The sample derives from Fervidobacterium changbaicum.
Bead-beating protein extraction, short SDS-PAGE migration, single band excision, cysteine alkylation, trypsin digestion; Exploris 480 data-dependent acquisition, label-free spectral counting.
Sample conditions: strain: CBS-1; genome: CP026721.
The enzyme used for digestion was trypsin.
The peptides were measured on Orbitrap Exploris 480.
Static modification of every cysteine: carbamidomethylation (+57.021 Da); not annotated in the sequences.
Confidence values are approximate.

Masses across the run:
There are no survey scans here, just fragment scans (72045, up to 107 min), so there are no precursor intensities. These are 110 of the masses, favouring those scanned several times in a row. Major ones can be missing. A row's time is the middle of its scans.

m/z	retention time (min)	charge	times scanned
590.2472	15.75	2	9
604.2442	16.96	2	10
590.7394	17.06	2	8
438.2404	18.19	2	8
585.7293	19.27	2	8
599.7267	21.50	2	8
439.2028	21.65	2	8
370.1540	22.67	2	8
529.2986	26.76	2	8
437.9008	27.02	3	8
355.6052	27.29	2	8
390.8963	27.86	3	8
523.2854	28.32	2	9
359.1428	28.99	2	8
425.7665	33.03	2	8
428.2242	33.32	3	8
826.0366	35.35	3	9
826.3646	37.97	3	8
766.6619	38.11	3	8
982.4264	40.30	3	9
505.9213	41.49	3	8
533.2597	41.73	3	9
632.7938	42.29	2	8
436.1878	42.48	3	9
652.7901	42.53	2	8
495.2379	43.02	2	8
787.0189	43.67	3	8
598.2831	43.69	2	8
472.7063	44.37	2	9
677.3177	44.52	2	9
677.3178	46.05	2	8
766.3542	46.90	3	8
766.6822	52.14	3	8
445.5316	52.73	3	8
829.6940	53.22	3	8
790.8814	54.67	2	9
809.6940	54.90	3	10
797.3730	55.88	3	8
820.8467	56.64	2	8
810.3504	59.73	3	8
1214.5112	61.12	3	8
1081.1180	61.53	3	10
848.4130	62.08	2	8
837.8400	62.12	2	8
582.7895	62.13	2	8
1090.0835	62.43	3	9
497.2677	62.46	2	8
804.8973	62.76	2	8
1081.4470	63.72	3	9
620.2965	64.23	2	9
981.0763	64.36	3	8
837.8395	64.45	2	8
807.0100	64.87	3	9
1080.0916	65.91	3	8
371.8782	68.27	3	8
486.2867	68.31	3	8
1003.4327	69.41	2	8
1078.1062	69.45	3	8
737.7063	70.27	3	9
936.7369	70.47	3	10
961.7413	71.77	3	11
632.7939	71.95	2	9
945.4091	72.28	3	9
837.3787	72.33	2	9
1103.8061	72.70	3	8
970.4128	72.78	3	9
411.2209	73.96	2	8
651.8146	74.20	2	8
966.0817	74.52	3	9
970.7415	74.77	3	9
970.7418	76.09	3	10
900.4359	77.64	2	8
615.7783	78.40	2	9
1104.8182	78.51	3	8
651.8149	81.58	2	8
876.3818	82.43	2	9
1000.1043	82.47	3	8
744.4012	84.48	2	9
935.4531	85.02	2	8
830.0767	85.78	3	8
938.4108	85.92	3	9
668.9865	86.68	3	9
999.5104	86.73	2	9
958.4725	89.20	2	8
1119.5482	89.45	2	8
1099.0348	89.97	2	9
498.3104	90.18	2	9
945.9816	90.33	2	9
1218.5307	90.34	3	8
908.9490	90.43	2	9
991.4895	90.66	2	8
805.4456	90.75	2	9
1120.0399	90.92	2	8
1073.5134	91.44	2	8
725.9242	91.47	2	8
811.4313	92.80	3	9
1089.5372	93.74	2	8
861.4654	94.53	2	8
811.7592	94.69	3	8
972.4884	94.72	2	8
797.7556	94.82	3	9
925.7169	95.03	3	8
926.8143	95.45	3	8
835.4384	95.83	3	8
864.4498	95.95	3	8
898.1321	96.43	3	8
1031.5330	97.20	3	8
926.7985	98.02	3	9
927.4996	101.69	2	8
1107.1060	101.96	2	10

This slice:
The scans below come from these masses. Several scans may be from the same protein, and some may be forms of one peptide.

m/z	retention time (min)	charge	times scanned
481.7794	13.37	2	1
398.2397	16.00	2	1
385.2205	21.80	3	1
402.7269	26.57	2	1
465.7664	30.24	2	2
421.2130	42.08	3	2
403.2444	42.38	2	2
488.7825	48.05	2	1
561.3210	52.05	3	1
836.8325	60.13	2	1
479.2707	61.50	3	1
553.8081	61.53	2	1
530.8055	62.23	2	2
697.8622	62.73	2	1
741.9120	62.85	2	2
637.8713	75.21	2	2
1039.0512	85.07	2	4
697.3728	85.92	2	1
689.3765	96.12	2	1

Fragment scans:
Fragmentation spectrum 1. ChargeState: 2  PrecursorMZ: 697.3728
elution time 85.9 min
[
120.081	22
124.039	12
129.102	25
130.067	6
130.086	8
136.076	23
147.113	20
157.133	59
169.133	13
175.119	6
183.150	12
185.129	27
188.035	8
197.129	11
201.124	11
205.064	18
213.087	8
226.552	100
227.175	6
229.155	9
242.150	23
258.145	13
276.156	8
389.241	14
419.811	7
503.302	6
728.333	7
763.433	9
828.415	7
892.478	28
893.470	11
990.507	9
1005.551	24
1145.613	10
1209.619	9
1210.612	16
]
Peak annotations:
| m/z | ion |
|---|---|
| 147.113 | y1 +K |
| 276.156 | y2 +E |
| 389.241 | y3 +L |
| 763.433 | y6 +NFI |
| 892.478 | y7 +E |
| 1209.619 | y10 +GM[Oxidation]L |
| 185.129 | b2 +AL |
| 242.150 | b3 +G |
| 129.102 | y1-H2O |
| 130.086 | y1-NH3 |
| 258.145 | y2-H2O |
| 728.333 | b7-NH3 |
| 157.133 | a2 |
| 205.064 | internal-GM[Oxidation] |
| 227.175 | internal-IL |
| 120.081 | imm(F) |
Top hit: ALGM[Oxidation]LENFILEK (confidence 99%)
Source protein: Copper amine oxidase N-terminal domain-containing protein (CBS1_02210, A0ABX5QQH7)

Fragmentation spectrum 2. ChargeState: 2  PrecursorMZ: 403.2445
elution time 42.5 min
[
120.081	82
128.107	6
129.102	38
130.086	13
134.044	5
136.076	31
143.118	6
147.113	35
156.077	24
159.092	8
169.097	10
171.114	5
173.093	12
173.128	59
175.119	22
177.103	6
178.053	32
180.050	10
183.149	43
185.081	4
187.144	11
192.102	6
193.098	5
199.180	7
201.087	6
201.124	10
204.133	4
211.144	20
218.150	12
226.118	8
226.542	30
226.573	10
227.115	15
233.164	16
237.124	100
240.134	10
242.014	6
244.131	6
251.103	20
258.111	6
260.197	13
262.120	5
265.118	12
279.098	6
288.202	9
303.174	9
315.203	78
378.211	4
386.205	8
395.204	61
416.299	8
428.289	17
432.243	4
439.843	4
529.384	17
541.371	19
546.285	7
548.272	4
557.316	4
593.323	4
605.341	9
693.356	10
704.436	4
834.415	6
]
Peak annotations:
| m/z | ion |
|---|---|
| 147.113 | y1 +K |
| 218.150 | y2 +A |
| 315.203 | y3 +P |
| 428.289 | y4 +L |
| 541.371 | y5 +L |
| 704.436 | y6 +Y |
| 265.118 | b2 +TY |
| 129.102 | y1-H2O |
| 130.086 | y1-NH3 |
| 201.124 | y2-NH3 |
| 237.124 | a2 |
| 136.076 | imm(Y) |
Top hit: TYLLPAK (confidence 99%)
Source protein: Copper amine oxidase N-terminal domain-containing protein (CBS1_02210, A0ABX5QQH7)

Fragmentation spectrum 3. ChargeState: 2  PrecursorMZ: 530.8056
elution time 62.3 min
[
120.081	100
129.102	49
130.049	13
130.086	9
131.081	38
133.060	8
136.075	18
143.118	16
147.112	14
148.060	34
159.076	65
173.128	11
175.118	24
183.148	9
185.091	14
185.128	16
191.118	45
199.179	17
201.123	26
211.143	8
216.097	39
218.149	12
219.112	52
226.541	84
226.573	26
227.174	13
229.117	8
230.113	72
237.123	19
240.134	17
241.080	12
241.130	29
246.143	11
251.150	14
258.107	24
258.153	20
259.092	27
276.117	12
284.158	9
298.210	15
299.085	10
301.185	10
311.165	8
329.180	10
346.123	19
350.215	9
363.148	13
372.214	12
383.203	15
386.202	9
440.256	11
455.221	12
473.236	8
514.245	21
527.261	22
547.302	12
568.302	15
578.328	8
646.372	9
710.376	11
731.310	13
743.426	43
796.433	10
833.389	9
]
Peak annotations:
| m/z | ion |
|---|---|
| 147.112 | y1 +K |
| 218.149 | y2 +A |
| 547.302 | y5 +SLE |
| 646.372 | y6 +V |
| 743.426 | y7 +P |
| 372.214 | y7++ |
| 219.112 | b2 +AF |
| 129.102 | y1-H2O |
| 130.086 | y1-NH3 |
| 201.123 | y2-NH3 |
| 329.180 | y3-H2O |
| 191.118 | a2 |
| 284.158 | internal-PVS |
| 120.081 | imm(F) |
Top hit: AFVPVSLEAK (confidence 99%)
Source protein: Copper amine oxidase N-terminal domain-containing protein (CBS1_02210, A0ABX5QQH7)

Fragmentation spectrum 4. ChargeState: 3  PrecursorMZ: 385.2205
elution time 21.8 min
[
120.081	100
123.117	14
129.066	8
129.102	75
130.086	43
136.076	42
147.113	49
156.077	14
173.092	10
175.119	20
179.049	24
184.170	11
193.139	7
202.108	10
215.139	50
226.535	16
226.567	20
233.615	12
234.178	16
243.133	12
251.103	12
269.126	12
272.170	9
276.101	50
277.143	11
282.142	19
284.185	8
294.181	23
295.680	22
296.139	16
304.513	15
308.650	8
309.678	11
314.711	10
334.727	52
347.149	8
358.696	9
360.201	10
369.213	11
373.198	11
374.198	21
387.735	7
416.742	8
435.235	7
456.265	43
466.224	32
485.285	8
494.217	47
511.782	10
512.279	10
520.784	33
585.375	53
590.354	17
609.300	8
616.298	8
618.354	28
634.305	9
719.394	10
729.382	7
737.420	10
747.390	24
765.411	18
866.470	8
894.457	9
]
Peak annotations:
| m/z | ion |
|---|---|
| 147.113 | y1 +K |
| 294.181 | y2 +F |
| 618.354 | y5 +PNL |
| 387.735 | y6++ +R |
| 456.265 | y7++ +H |
| 304.513 | y7+++ |
| 520.784 | y8++ +E |
| 243.133 | b2 +LE |
| 747.390 | b6 |
| 374.198 | b6++ |
| 129.102 | y1-H2O |
| 130.086 | y1-NH3 |
| 511.782 | y8-H2O++ |
| 729.382 | b6-H2O |
| 215.139 | a2 |
| 719.394 | a6 |
| 120.081 | imm(F) |
| 512.279 | y8-H2O++ M+1 |
Top hit: LEHRPNLFK (confidence 99%)
Source protein: Copper amine oxidase N-terminal domain-containing protein (CBS1_02210, A0ABX5QQH7)

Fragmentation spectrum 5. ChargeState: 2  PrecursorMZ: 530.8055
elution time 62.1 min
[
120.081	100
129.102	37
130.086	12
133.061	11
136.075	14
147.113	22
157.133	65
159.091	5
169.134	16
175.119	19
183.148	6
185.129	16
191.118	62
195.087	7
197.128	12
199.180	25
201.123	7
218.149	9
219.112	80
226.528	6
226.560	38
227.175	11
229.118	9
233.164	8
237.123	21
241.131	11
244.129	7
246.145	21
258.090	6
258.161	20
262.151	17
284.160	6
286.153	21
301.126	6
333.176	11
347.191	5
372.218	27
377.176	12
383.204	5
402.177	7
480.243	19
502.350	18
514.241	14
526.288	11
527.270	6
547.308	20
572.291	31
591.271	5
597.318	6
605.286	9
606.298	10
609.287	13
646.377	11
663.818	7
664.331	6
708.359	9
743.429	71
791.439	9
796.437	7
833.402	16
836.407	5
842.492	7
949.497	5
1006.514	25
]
Same precursor as scan 3 and at about the same time. Recurring here: scan 3's b2, y1, y2, y5, y6, y7 and y7++.
Peak annotations:
| m/z | ion |
|---|---|
| 147.113 | y1 +K |
| 218.149 | y2 +A |
| 347.191 | y3 +E |
| 547.308 | y5 +SL |
| 646.377 | y6 +V |
| 743.429 | y7 +P |
| 372.218 | y7++ |
| 842.492 | y8 +V |
| 219.112 | b2 +AF |
| 129.102 | y1-H2O |
| 130.086 | y1-NH3 |
| 201.123 | y2-NH3 |
| 191.118 | a2 |
| 284.160 | internal-PVS |
| 526.288 | internal-PVSLE |
| 120.081 | imm(F) |
Top hit: AFVPVSLEAK (confidence 99%)
Source protein: Copper amine oxidase N-terminal domain-containing protein (CBS1_02210, A0ABX5QQH7)

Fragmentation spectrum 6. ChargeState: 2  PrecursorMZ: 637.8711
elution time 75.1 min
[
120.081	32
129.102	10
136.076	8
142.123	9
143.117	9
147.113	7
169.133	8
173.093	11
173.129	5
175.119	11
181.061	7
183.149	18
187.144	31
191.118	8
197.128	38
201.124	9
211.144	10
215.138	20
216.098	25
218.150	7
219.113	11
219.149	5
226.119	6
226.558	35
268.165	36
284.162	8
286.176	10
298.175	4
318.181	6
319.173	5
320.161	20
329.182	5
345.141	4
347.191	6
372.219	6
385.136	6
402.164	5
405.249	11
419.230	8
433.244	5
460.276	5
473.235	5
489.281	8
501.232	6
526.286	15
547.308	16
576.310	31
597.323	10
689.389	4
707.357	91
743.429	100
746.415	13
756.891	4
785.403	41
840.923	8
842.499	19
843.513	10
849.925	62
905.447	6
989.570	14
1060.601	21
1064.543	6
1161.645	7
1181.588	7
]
Against scan 3, the neutral mass is about 214.13 Da heavier. The peaks in common include that scan's y1, y2, y5, y7 and y7++. Shifted by that mass: that scan's b2 to 433.244 (b4 here).
Peak annotations:
| m/z | ion |
|---|---|
| 147.113 | y1 +K |
| 218.150 | y2 +A |
| 347.191 | y3 +E |
| 460.276 | y4 +L |
| 547.308 | y5 +S |
| 743.429 | y7 +PV |
| 372.219 | y7++ |
| 842.499 | y8 +V |
| 989.570 | y9 +F |
| 1060.601 | y10 +A |
| 1161.645 | y11 +T |
| 215.138 | b2 +IT |
| 286.176 | b3 +A |
| 433.244 | b4 +F |
| 129.102 | y1-H2O |
| 201.124 | y2-NH3 |
| 329.182 | y3-H2O |
| 197.128 | b2-H2O |
| 268.165 | b3-H2O |
| 187.144 | a2 |
| 405.249 | a4 |
| 284.162 | internal-PVS |
| 318.181 | internal-AFV |
| 320.161 | internal-TAF |
| 419.230 | internal-TAFV |
| 526.286 | internal-PVSLE |
| 597.323 | internal-PVSLEA |
| 120.081 | imm(F) |
Top hit: ITAFVPVSLEAK (confidence 99%)
Source protein: Copper amine oxidase N-terminal domain-containing protein (CBS1_02210, A0ABX5QQH7)

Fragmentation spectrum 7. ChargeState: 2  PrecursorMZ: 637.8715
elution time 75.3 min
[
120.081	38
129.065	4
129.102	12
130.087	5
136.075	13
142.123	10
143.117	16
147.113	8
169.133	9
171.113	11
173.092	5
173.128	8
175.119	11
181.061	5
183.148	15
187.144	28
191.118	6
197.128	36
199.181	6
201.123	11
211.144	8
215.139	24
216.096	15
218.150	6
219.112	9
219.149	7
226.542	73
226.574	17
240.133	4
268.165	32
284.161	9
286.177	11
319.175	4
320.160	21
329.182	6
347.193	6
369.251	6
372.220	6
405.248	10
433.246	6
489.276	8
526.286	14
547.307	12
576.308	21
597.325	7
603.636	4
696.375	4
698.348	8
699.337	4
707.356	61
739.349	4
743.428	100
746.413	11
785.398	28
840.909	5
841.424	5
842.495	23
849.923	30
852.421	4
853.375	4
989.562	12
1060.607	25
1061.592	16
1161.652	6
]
The same precursor as scan 6 and at about the same time. Shared peaks include that scan's y3, y5, y7, y7++, y8, y9, y10 and y11.
Peak annotations:
| m/z | ion |
|---|---|
| 147.113 | y1 +K |
| 218.150 | y2 +A |
| 347.193 | y3 +E |
| 547.307 | y5 +SL |
| 743.428 | y7 +PV |
| 372.220 | y7++ |
| 842.495 | y8 +V |
| 989.562 | y9 +F |
| 1060.607 | y10 +A |
| 1161.652 | y11 +T |
| 215.139 | b2 +IT |
| 286.177 | b3 +A |
| 433.246 | b4 +F |
| 129.102 | y1-H2O |
| 130.087 | y1-NH3 |
| 201.123 | y2-NH3 |
| 329.182 | y3-H2O |
| 197.128 | b2-H2O |
| 268.165 | b3-H2O |
| 187.144 | a2 |
| 405.248 | a4 |
| 173.092 | internal-TA |
| 191.118 | internal-AF-CO |
| 219.112 | internal-AF |
| 284.161 | internal-PVS |
| 320.160 | internal-TAF |
| 526.286 | internal-PVSLE |
| 597.325 | internal-PVSLEA |
| 120.081 | imm(F) |
Top hit: ITAFVPVSLEAK (confidence 99%)
Source protein: Copper amine oxidase N-terminal domain-containing protein (CBS1_02210, A0ABX5QQH7)

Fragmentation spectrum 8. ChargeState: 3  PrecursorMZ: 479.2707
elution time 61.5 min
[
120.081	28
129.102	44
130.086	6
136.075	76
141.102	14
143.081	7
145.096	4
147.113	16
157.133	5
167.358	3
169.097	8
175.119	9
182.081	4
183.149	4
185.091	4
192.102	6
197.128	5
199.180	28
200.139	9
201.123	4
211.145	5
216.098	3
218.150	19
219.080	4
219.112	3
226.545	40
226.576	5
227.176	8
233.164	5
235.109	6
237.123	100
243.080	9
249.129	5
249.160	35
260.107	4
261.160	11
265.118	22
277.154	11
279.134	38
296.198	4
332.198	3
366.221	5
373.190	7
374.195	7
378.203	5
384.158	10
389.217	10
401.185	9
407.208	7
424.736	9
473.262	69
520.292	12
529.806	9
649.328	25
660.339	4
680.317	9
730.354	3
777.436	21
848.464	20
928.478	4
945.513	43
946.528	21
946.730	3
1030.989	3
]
Relative to scan 2, the neutral mass is about 630.32 Da heavier. The peaks in common include scan 2's b2. Moved by the same mass: scan 2's y1 to 777.436 (y6 here), y2 to 848.464 (y7 here), y3 to 945.513 (y8 here).
Peak annotations:
| m/z | ion |
|---|---|
| 175.119 | y1 +R |
| 407.208 | y3 +MT |
| 520.292 | y4 +L |
| 649.328 | y5 +E |
| 777.436 | y6 +K |
| 389.217 | y6++ |
| 848.464 | y7 +A |
| 424.736 | y7++ |
| 945.513 | y8 +P |
| 473.262 | y8++ |
| 529.806 | y9++ +L |
| 265.118 | b2 +TY |
| 378.203 | b3 +L |
| 237.123 | a2 |
| 141.102 | internal-PA-CO |
| 169.097 | internal-PA |
| 183.149 | internal-LP-CO |
| 199.180 | internal-LL-CO |
| 200.139 | internal-AK |
| 211.145 | internal-LP |
| 227.176 | internal-LL |
| 249.160 | internal-YL-CO |
| 277.154 | internal-YL |
| 136.075 | imm(Y) |
Top hit: TYLLPAKELMTR (confidence 99%)
Source protein: Copper amine oxidase N-terminal domain-containing protein (CBS1_02210, A0ABX5QQH7)

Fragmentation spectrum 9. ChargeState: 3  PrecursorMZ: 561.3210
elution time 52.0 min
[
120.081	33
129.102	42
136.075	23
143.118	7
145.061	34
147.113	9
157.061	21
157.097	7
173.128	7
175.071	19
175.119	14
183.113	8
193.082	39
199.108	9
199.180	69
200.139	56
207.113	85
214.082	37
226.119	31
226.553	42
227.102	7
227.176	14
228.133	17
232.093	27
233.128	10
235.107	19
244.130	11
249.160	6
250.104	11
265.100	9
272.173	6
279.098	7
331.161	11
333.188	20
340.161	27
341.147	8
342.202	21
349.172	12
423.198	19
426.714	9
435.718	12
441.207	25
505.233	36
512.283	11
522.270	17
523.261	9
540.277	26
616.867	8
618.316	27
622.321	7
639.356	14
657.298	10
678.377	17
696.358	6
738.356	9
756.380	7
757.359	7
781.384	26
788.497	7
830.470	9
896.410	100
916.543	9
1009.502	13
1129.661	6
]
Peak annotations:
| m/z | ion |
|---|---|
| 147.113 | y1 +K |
| 788.497 | y7 |
| 916.543 | y8 +Q |
| 1129.661 | y10 +NV |
| 678.377 | y12++ +PE |
| 228.133 | b2 +NI |
| 129.102 | y1-H2O |
| 200.139 | a2 |
Top hit: NIVPENVQLTEVKAK (confidence 90%)
Source protein: Copper amine oxidase N-terminal domain-containing protein (CBS1_02210, A0ABX5QQH7)

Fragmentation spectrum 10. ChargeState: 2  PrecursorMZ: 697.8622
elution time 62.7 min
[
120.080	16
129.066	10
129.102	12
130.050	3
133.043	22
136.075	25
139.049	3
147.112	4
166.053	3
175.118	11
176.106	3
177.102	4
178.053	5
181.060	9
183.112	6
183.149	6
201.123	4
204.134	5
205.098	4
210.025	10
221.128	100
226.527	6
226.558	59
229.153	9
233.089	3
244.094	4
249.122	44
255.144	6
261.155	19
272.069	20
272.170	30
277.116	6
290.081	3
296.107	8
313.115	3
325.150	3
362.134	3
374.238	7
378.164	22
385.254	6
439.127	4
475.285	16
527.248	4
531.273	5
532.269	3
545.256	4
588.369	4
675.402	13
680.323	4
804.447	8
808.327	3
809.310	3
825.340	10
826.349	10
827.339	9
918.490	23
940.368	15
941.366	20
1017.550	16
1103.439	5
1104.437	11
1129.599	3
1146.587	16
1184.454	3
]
Peak annotations:
| m/z | ion |
|---|---|
| 147.112 | y1 +K |
| 204.134 | y2 +G |
| 261.155 | y3 +G |
| 374.238 | y4 +I |
| 475.285 | y5 +T |
| 588.369 | y6 +I |
| 675.402 | y7 +S |
| 804.447 | y8 +E |
| 918.490 | y9 +N |
| 1017.550 | y10 +V |
| 1146.587 | y11 +E |
| 249.122 | b2 +TF |
| 378.164 | b3 +E |
| 129.102 | y1-H2O |
| 221.128 | a2 |
| 183.112 | internal-SI-H2O |
| 201.123 | internal-SI |
| 244.094 | internal-NE |
| 277.116 | internal-FE |
| 120.080 | imm(F) |
Top hit: TFEVNESITIGGK (confidence 99%)
Source protein: Copper amine oxidase N-terminal domain-containing protein (CBS1_02210, A0ABX5QQH7)

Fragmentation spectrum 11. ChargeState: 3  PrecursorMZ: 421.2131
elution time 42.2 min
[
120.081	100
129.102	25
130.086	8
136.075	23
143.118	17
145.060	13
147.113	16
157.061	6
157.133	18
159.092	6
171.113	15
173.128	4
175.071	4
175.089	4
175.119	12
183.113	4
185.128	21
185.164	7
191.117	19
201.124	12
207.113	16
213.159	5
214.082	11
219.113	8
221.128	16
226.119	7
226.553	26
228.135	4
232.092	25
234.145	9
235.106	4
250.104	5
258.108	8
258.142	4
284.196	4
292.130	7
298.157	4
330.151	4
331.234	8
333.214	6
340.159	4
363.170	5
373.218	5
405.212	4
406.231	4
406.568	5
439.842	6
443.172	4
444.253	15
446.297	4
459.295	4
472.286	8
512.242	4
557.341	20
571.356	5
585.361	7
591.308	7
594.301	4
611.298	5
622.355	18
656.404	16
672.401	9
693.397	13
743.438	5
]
Peak annotations: nothing assigned
Top hit: no confident match

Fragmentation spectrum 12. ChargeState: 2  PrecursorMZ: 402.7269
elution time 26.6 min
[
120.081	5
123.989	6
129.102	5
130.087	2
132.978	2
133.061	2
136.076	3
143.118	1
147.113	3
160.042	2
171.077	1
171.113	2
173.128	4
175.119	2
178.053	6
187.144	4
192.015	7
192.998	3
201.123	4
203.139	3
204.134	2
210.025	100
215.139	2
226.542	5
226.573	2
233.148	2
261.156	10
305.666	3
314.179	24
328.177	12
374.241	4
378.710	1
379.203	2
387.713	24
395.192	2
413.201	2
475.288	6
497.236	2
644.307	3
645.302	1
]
Relative to scan 10, this peptide measures about 590.27 Da lighter. Shared peaks include scan 10's y1, y2, y3, y4 and y5.
Peak annotations:
| m/z | ion |
|---|---|
| 147.113 | y1 +K |
| 204.134 | y2 +G |
| 261.156 | y3 +G |
| 374.241 | y4 +I |
| 475.288 | y5 +T |
| 129.102 | y1-H2O |
| 130.087 | y1-NH3 |
| 413.201 | b4-H2O |
Top hit: ESITIGGK (confidence 90%)
Source protein: Copper amine oxidase N-terminal domain-containing protein (CBS1_02210, A0ABX5QQH7)

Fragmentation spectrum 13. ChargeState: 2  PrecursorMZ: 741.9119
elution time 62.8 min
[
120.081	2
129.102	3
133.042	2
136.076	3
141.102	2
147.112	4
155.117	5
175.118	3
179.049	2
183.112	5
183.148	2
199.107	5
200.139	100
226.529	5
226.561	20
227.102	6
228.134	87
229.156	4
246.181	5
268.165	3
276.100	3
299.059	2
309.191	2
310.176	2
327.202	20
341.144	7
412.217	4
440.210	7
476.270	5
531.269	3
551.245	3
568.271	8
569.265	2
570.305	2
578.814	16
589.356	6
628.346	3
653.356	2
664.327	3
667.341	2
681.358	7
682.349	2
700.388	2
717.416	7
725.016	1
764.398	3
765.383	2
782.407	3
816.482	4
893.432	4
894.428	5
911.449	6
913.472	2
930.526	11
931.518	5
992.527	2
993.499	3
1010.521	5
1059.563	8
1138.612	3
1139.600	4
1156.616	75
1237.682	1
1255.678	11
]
Compared with scan 9, this peptide measures about 199.13 Da lighter. Shared peaks include scan 9's b2 and y1. Shifted by that mass, divided by the ion's charge: that scan's y7 to 589.356 (y5 here), y8 to 717.416 (y6 here), y10 to 930.526 (y8 here), y12++ to 578.814 (y10++ here).
Peak annotations:
| m/z | ion |
|---|---|
| 147.112 | y1 +K |
| 246.181 | y2 +V |
| 476.270 | y4 +TE |
| 589.356 | y5 +L |
| 717.416 | y6 +Q |
| 816.482 | y7 +V |
| 930.526 | y8 +N |
| 1059.563 | y9 +E |
| 1156.616 | y10 +P |
| 578.814 | y10++ |
| 1255.678 | y11 +V |
| 628.346 | y11++ |
| 228.134 | b2 +NI |
| 327.202 | b3 +V |
| 667.341 | b6 +PEN |
| 129.102 | y1-H2O |
| 229.156 | y2-NH3 |
| 700.388 | y6-NH3 |
| 1138.612 | y10-H2O |
| 1139.600 | y10-NH3 |
| 570.305 | y10-NH3++ |
| 1237.682 | y11-H2O |
| 309.191 | b3-H2O |
| 310.176 | b3-NH3 |
| 200.139 | a2 |
| 199.107 | internal-PE-CO |
| 227.102 | internal-PE |
| 341.144 | internal-PEN |
| 440.210 | internal-VPEN |
| 568.271 | internal-PENVQ |
| 681.358 | internal-PENVQL |
Top hit: NIVPENVQLTEVK (confidence 99%)
Source protein: Copper amine oxidase N-terminal domain-containing protein (CBS1_02210, A0ABX5QQH7)

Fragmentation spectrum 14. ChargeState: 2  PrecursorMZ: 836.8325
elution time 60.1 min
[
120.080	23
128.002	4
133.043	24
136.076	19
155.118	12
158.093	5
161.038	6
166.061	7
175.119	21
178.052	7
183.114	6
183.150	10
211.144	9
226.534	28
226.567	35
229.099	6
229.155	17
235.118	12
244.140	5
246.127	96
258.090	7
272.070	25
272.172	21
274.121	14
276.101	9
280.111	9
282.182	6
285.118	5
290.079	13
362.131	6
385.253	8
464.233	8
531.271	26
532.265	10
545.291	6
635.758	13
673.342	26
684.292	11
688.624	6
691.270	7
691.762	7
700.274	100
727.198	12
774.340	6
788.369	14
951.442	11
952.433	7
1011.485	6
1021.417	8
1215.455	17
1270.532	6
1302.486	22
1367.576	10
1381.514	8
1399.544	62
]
Peak annotations: nothing assigned
Top hit: unassigned

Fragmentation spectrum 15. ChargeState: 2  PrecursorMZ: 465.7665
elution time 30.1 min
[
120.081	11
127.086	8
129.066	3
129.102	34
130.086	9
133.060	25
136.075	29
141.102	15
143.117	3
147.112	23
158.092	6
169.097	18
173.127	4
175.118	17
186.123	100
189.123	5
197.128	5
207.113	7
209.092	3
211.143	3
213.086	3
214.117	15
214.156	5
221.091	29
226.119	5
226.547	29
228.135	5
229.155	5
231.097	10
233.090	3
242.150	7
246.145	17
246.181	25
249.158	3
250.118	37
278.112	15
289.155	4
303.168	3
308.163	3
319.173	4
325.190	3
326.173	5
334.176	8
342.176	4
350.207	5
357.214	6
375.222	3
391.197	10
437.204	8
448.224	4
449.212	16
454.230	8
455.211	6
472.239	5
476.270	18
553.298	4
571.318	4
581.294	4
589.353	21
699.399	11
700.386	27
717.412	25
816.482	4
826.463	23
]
Relative to scan 13, the neutral mass is about 552.29 Da lighter. Shared peaks include scan 13's y1, y2, y4, y5, y6 and y7.
Peak annotations:
| m/z | ion |
|---|---|
| 147.112 | y1 +K |
| 246.181 | y2 +V |
| 375.222 | y3 +E |
| 476.270 | y4 +T |
| 589.353 | y5 +L |
| 717.412 | y6 +Q |
| 816.482 | y7 +V |
| 214.117 | b2 +NV |
| 342.176 | b3 +Q |
| 129.102 | y1-H2O |
| 130.086 | y1-NH3 |
| 229.155 | y2-NH3 |
| 357.214 | y3-H2O |
| 699.399 | y6-H2O |
| 700.386 | y6-NH3 |
| 350.207 | y6-H2O++ |
| 186.123 | a2 |
| 472.239 | internal-QLTE |
Top hit: NVQLTEVK (confidence 99%)
Source protein: Copper amine oxidase N-terminal domain-containing protein (CBS1_02210, A0ABX5QQH7)

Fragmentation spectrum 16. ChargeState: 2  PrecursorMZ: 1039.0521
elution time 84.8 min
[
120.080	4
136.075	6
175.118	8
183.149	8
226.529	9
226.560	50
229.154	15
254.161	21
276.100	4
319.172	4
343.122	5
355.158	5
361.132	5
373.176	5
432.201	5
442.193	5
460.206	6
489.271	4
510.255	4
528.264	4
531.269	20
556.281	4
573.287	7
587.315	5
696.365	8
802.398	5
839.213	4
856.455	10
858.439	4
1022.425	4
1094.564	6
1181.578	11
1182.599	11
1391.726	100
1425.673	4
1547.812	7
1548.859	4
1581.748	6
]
Peak annotations: nothing assigned
Top hit: none found

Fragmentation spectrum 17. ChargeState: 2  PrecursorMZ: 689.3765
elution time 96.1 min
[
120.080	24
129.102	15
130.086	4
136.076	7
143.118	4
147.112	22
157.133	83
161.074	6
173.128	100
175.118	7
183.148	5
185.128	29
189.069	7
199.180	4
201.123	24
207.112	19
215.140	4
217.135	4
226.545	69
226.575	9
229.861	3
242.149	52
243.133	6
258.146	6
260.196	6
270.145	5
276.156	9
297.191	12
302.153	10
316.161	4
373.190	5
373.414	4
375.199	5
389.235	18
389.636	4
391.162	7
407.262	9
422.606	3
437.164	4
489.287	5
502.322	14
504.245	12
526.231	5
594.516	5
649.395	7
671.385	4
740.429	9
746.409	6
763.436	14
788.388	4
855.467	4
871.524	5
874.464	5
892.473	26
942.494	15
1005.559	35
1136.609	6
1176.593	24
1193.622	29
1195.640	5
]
Relative to scan 1, the neutral mass is about 15.99 Da lighter. The peaks in common include that scan's b2, b3, y1, y2, y3, y6 and y7. Shifted by that mass: scan 1's y10 to 1193.622.
Peak annotations:
| m/z | ion |
|---|---|
| 147.112 | y1 +K |
| 276.156 | y2 +E |
| 389.235 | y3 +L |
| 502.322 | y4 +I |
| 649.395 | y5 +F |
| 763.436 | y6 +N |
| 892.473 | y7 +E |
| 1005.559 | y8 +L |
| 1136.609 | y9 +M |
| 1193.622 | y10 +G |
| 185.128 | b2 +AL |
| 242.149 | b3 +G |
| 373.190 | b4 +M |
| 129.102 | y1-H2O |
| 130.086 | y1-NH3 |
| 258.146 | y2-H2O |
| 746.409 | y6-NH3 |
| 874.464 | y7-H2O |
| 1176.593 | y10-NH3 |
| 157.133 | a2 |
| 161.074 | internal-GM-CO |
| 189.069 | internal-GM |
| 215.140 | internal-LE-CO |
| 243.133 | internal-LE |
| 302.153 | internal-LGM |
| 375.199 | internal-NFI |
| 391.162 | internal-ENF |
| 504.245 | internal-LENF |
| 120.080 | imm(F) |
Top hit: ALGMLENFILEK (confidence 99%)
Source protein: Copper amine oxidase N-terminal domain-containing protein (CBS1_02210, A0ABX5QQH7)

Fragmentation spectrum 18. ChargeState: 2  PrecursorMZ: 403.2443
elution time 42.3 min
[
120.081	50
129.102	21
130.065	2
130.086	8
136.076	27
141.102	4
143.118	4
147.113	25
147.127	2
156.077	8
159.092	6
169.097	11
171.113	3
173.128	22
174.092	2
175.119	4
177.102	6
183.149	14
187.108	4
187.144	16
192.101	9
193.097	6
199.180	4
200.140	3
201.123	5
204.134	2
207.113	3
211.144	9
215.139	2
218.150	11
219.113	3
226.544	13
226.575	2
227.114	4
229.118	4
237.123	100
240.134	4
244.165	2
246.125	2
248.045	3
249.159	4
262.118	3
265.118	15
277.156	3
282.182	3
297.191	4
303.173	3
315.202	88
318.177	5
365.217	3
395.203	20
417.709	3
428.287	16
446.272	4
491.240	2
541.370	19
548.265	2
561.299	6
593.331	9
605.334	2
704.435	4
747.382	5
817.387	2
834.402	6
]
Same precursor as scan 2 and at about the same time. Shared peaks include that scan's b2, y1, y2, y3, y4, y5 and y6.
Peak annotations:
| m/z | ion |
|---|---|
| 147.113 | y1 +K |
| 218.150 | y2 +A |
| 315.202 | y3 +P |
| 428.287 | y4 +L |
| 541.370 | y5 +L |
| 704.435 | y6 +Y |
| 265.118 | b2 +TY |
| 129.102 | y1-H2O |
| 130.086 | y1-NH3 |
| 200.140 | y2-H2O |
| 201.123 | y2-NH3 |
| 297.191 | y3-H2O |
| 237.123 | a2 |
| 141.102 | internal-PA-CO |
| 169.097 | internal-PA |
| 183.149 | internal-LP-CO |
| 211.144 | internal-LP |
| 249.159 | internal-YL-CO |
| 277.156 | internal-YL |
| 282.182 | internal-LPA |
| 136.076 | imm(Y) |
Top hit: TYLLPAK (confidence 99%)
Source protein: Copper amine oxidase N-terminal domain-containing protein (CBS1_02210, A0ABX5QQH7)
Another precursor seems to contribute: LGGFSWDKNGK/3 at m/z 403.54, with b2 171.113, y2 204.134, y3 318.177, y4 446.272, y5 561.299, y6 747.382

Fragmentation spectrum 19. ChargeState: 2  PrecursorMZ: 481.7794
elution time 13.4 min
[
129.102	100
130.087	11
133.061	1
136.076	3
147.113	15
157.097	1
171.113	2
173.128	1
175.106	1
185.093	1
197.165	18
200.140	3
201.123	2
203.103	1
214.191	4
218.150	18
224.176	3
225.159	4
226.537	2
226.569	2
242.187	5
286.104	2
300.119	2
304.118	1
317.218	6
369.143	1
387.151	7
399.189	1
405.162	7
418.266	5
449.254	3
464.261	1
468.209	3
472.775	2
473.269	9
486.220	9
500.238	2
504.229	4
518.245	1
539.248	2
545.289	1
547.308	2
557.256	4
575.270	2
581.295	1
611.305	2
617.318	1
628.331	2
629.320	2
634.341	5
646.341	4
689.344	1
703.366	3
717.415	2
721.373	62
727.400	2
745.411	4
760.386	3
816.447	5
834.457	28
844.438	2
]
Peak annotations:
| m/z | ion |
|---|---|
| 147.113 | y1 +K |
| 218.150 | y2 +A |
| 547.308 | y5 +ISE |
| 634.341 | y6 +S |
| 721.373 | y7 +S |
| 242.187 | b2 +IK |
| 745.411 | b7 |
| 816.447 | b8 +A |
| 129.102 | y1-H2O |
| 130.087 | y1-NH3 |
| 200.140 | y2-H2O |
| 201.123 | y2-NH3 |
| 617.318 | y6-NH3 |
| 703.366 | y7-H2O |
| 224.176 | b2-H2O |
| 225.159 | b2-NH3 |
| 727.400 | b7-H2O |
| 214.191 | a2 |
| 717.415 | a7 |
| 472.775 | precursor-H2O++ |
| 473.269 | precursor-NH3++ |
Top hit: IKSSISEAK (confidence 70%)

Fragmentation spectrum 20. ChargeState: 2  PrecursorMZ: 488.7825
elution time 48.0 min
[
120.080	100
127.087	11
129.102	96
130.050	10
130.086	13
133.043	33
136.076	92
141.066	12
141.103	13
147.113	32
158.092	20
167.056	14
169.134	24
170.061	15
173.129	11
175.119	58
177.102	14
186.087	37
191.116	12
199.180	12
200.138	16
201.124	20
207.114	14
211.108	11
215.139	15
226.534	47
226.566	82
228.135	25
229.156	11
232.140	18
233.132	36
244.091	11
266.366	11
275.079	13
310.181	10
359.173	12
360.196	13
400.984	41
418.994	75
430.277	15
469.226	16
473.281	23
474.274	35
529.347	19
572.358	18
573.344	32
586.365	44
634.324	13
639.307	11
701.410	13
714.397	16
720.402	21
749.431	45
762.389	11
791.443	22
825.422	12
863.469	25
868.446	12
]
Peak annotations:
| m/z | ion |
|---|---|
| 175.119 | y1 +R |
| 430.277 | y4 +AAI |
| 529.347 | y5 +V |
| 586.365 | y6 +G |
| 749.431 | y7 +Y |
| 863.469 | y8 +N |
| 228.135 | b2 +IN |
| 158.092 | y1-NH3 |
| 211.108 | b2-NH3 |
| 200.138 | a2 |
| 136.076 | imm(Y) |
Top hit: INYGVAAIR (confidence 95%)
Source protein: Gfo/Idh/MocA family oxidoreductase (CBS1_07905, A0ABX5QTR4)

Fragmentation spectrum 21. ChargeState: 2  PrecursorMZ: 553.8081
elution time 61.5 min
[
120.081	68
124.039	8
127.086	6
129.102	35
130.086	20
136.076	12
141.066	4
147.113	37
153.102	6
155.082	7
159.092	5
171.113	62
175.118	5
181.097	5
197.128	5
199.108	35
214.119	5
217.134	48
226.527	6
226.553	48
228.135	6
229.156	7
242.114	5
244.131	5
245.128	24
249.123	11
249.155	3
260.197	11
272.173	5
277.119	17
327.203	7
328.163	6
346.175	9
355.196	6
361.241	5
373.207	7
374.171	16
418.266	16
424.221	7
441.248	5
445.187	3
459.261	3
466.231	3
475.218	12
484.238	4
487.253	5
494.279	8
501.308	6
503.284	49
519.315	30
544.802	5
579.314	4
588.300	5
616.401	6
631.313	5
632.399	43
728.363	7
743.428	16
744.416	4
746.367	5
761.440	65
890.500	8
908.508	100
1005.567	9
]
Peak annotations:
| m/z | ion |
|---|---|
| 147.113 | y1 +K |
| 260.197 | y2 +I |
| 361.241 | y3 +T |
| 418.266 | y4 +G |
| 519.315 | y5 +T |
| 632.399 | y6 +I |
| 761.440 | y7 +E |
| 908.508 | y8 +F |
| 1005.567 | y9 +P |
| 503.284 | y9++ |
| 199.108 | b2 +TP |
| 346.175 | b3 +F |
| 475.218 | b4 +E |
| 588.300 | b5 +I |
| 746.367 | b7 +TG |
| 129.102 | y1-H2O |
| 130.086 | y1-NH3 |
| 501.308 | y5-H2O |
| 743.428 | y7-H2O |
| 744.416 | y7-NH3 |
| 890.500 | y8-H2O |
| 494.279 | y9-H2O++ |
| 181.097 | b2-H2O |
| 328.163 | b3-H2O |
| 728.363 | b7-H2O |
| 171.113 | a2 |
| 544.802 | precursor-H2O++ |
| 217.134 | internal-PF-CO |
| 245.128 | internal-PF |
| 249.123 | internal-FE-CO |
| 277.119 | internal-FE |
| 373.207 | internal-ITGT |
| 374.171 | internal-PFE |
| 487.253 | internal-PFEI |
| 120.081 | imm(F) |
Top hit: TPFEITGTIK (confidence 99%)
Source protein: Copper amine oxidase N-terminal domain-containing protein (CBS1_02210, A0ABX5QQH7)

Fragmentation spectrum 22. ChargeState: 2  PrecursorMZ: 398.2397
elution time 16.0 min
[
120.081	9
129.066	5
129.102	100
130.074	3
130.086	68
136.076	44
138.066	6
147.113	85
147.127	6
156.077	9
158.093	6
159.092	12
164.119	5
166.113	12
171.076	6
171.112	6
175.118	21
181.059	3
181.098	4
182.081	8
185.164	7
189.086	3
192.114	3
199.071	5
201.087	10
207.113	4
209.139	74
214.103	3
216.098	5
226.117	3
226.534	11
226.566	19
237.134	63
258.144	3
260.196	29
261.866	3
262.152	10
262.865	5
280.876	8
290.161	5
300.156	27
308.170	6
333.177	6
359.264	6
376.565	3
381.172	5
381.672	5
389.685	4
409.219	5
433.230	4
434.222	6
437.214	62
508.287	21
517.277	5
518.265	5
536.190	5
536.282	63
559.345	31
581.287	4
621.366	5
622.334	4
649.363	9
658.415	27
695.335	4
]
Peak annotations:
| m/z | ion |
|---|---|
| 147.113 | y1 +K |
| 260.196 | y2 +I |
| 359.264 | y3 +V |
| 559.345 | y5 +EA |
| 658.415 | y6 +V |
| 237.134 | b2 +HV |
| 437.214 | b4 +EA |
| 536.282 | b5 +V |
| 649.363 | b6 +I |
| 129.102 | y1-H2O |
| 130.086 | y1-NH3 |
| 209.139 | a2 |
| 409.219 | a4 |
| 508.287 | a5 |
| 171.112 | internal-AV |
| 201.087 | internal-EA |
| 300.156 | internal-VEA |
Top hit: HVEAVIK (confidence 50%); or HVEAIVK (confidence 25%)
These differ by one swap of neighbours.

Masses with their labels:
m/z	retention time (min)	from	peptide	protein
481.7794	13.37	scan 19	IKSSISEAK (uncertain)	-
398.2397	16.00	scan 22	HVEAVIK (only a guess)	-
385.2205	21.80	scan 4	LEHRPNLFK	Copper amine oxidase N-terminal domain-containing protein (A0ABX5QQH7)
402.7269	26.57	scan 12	ESITIGGK	Copper amine oxidase N-terminal domain-containing protein (A0ABX5QQH7)
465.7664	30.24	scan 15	NVQLTEVK	Copper amine oxidase N-terminal domain-containing protein (A0ABX5QQH7)
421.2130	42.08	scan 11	not assigned	-
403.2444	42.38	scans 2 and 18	TYLLPAK	Copper amine oxidase N-terminal domain-containing protein (A0ABX5QQH7)
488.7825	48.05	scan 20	INYGVAAIR	Gfo/Idh/MocA family oxidoreductase (A0ABX5QTR4)
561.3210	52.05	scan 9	NIVPENVQLTEVKAK	Copper amine oxidase N-terminal domain-containing protein (A0ABX5QQH7)
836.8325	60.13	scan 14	not assigned	-
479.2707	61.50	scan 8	TYLLPAKELMTR	Copper amine oxidase N-terminal domain-containing protein (A0ABX5QQH7)
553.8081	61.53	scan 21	TPFEITGTIK	Copper amine oxidase N-terminal domain-containing protein (A0ABX5QQH7)
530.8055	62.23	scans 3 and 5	AFVPVSLEAK	Copper amine oxidase N-terminal domain-containing protein (A0ABX5QQH7)
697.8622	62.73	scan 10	TFEVNESITIGGK	Copper amine oxidase N-terminal domain-containing protein (A0ABX5QQH7)
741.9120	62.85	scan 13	NIVPENVQLTEVK	Copper amine oxidase N-terminal domain-containing protein (A0ABX5QQH7)
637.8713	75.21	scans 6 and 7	ITAFVPVSLEAK	Copper amine oxidase N-terminal domain-containing protein (A0ABX5QQH7)
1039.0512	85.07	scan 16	not assigned	-
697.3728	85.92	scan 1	ALGM[Oxidation]LENFILEK	Copper amine oxidase N-terminal domain-containing protein (A0ABX5QQH7)
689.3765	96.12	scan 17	ALGMLENFILEK	Copper amine oxidase N-terminal domain-containing protein (A0ABX5QQH7)

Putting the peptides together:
- Scans 1, 2, 3, 4, 5, 6, 7, 8, 9, 10, 12, 13, 15, 17, 18 and 21: 12 peptides of Copper amine oxidase N-terminal domain-containing protein (CBS1_02210, A0ABX5QQH7). These scans cover residues 25-46, 92-103, 111-125 and 175-208 of its 220 residues.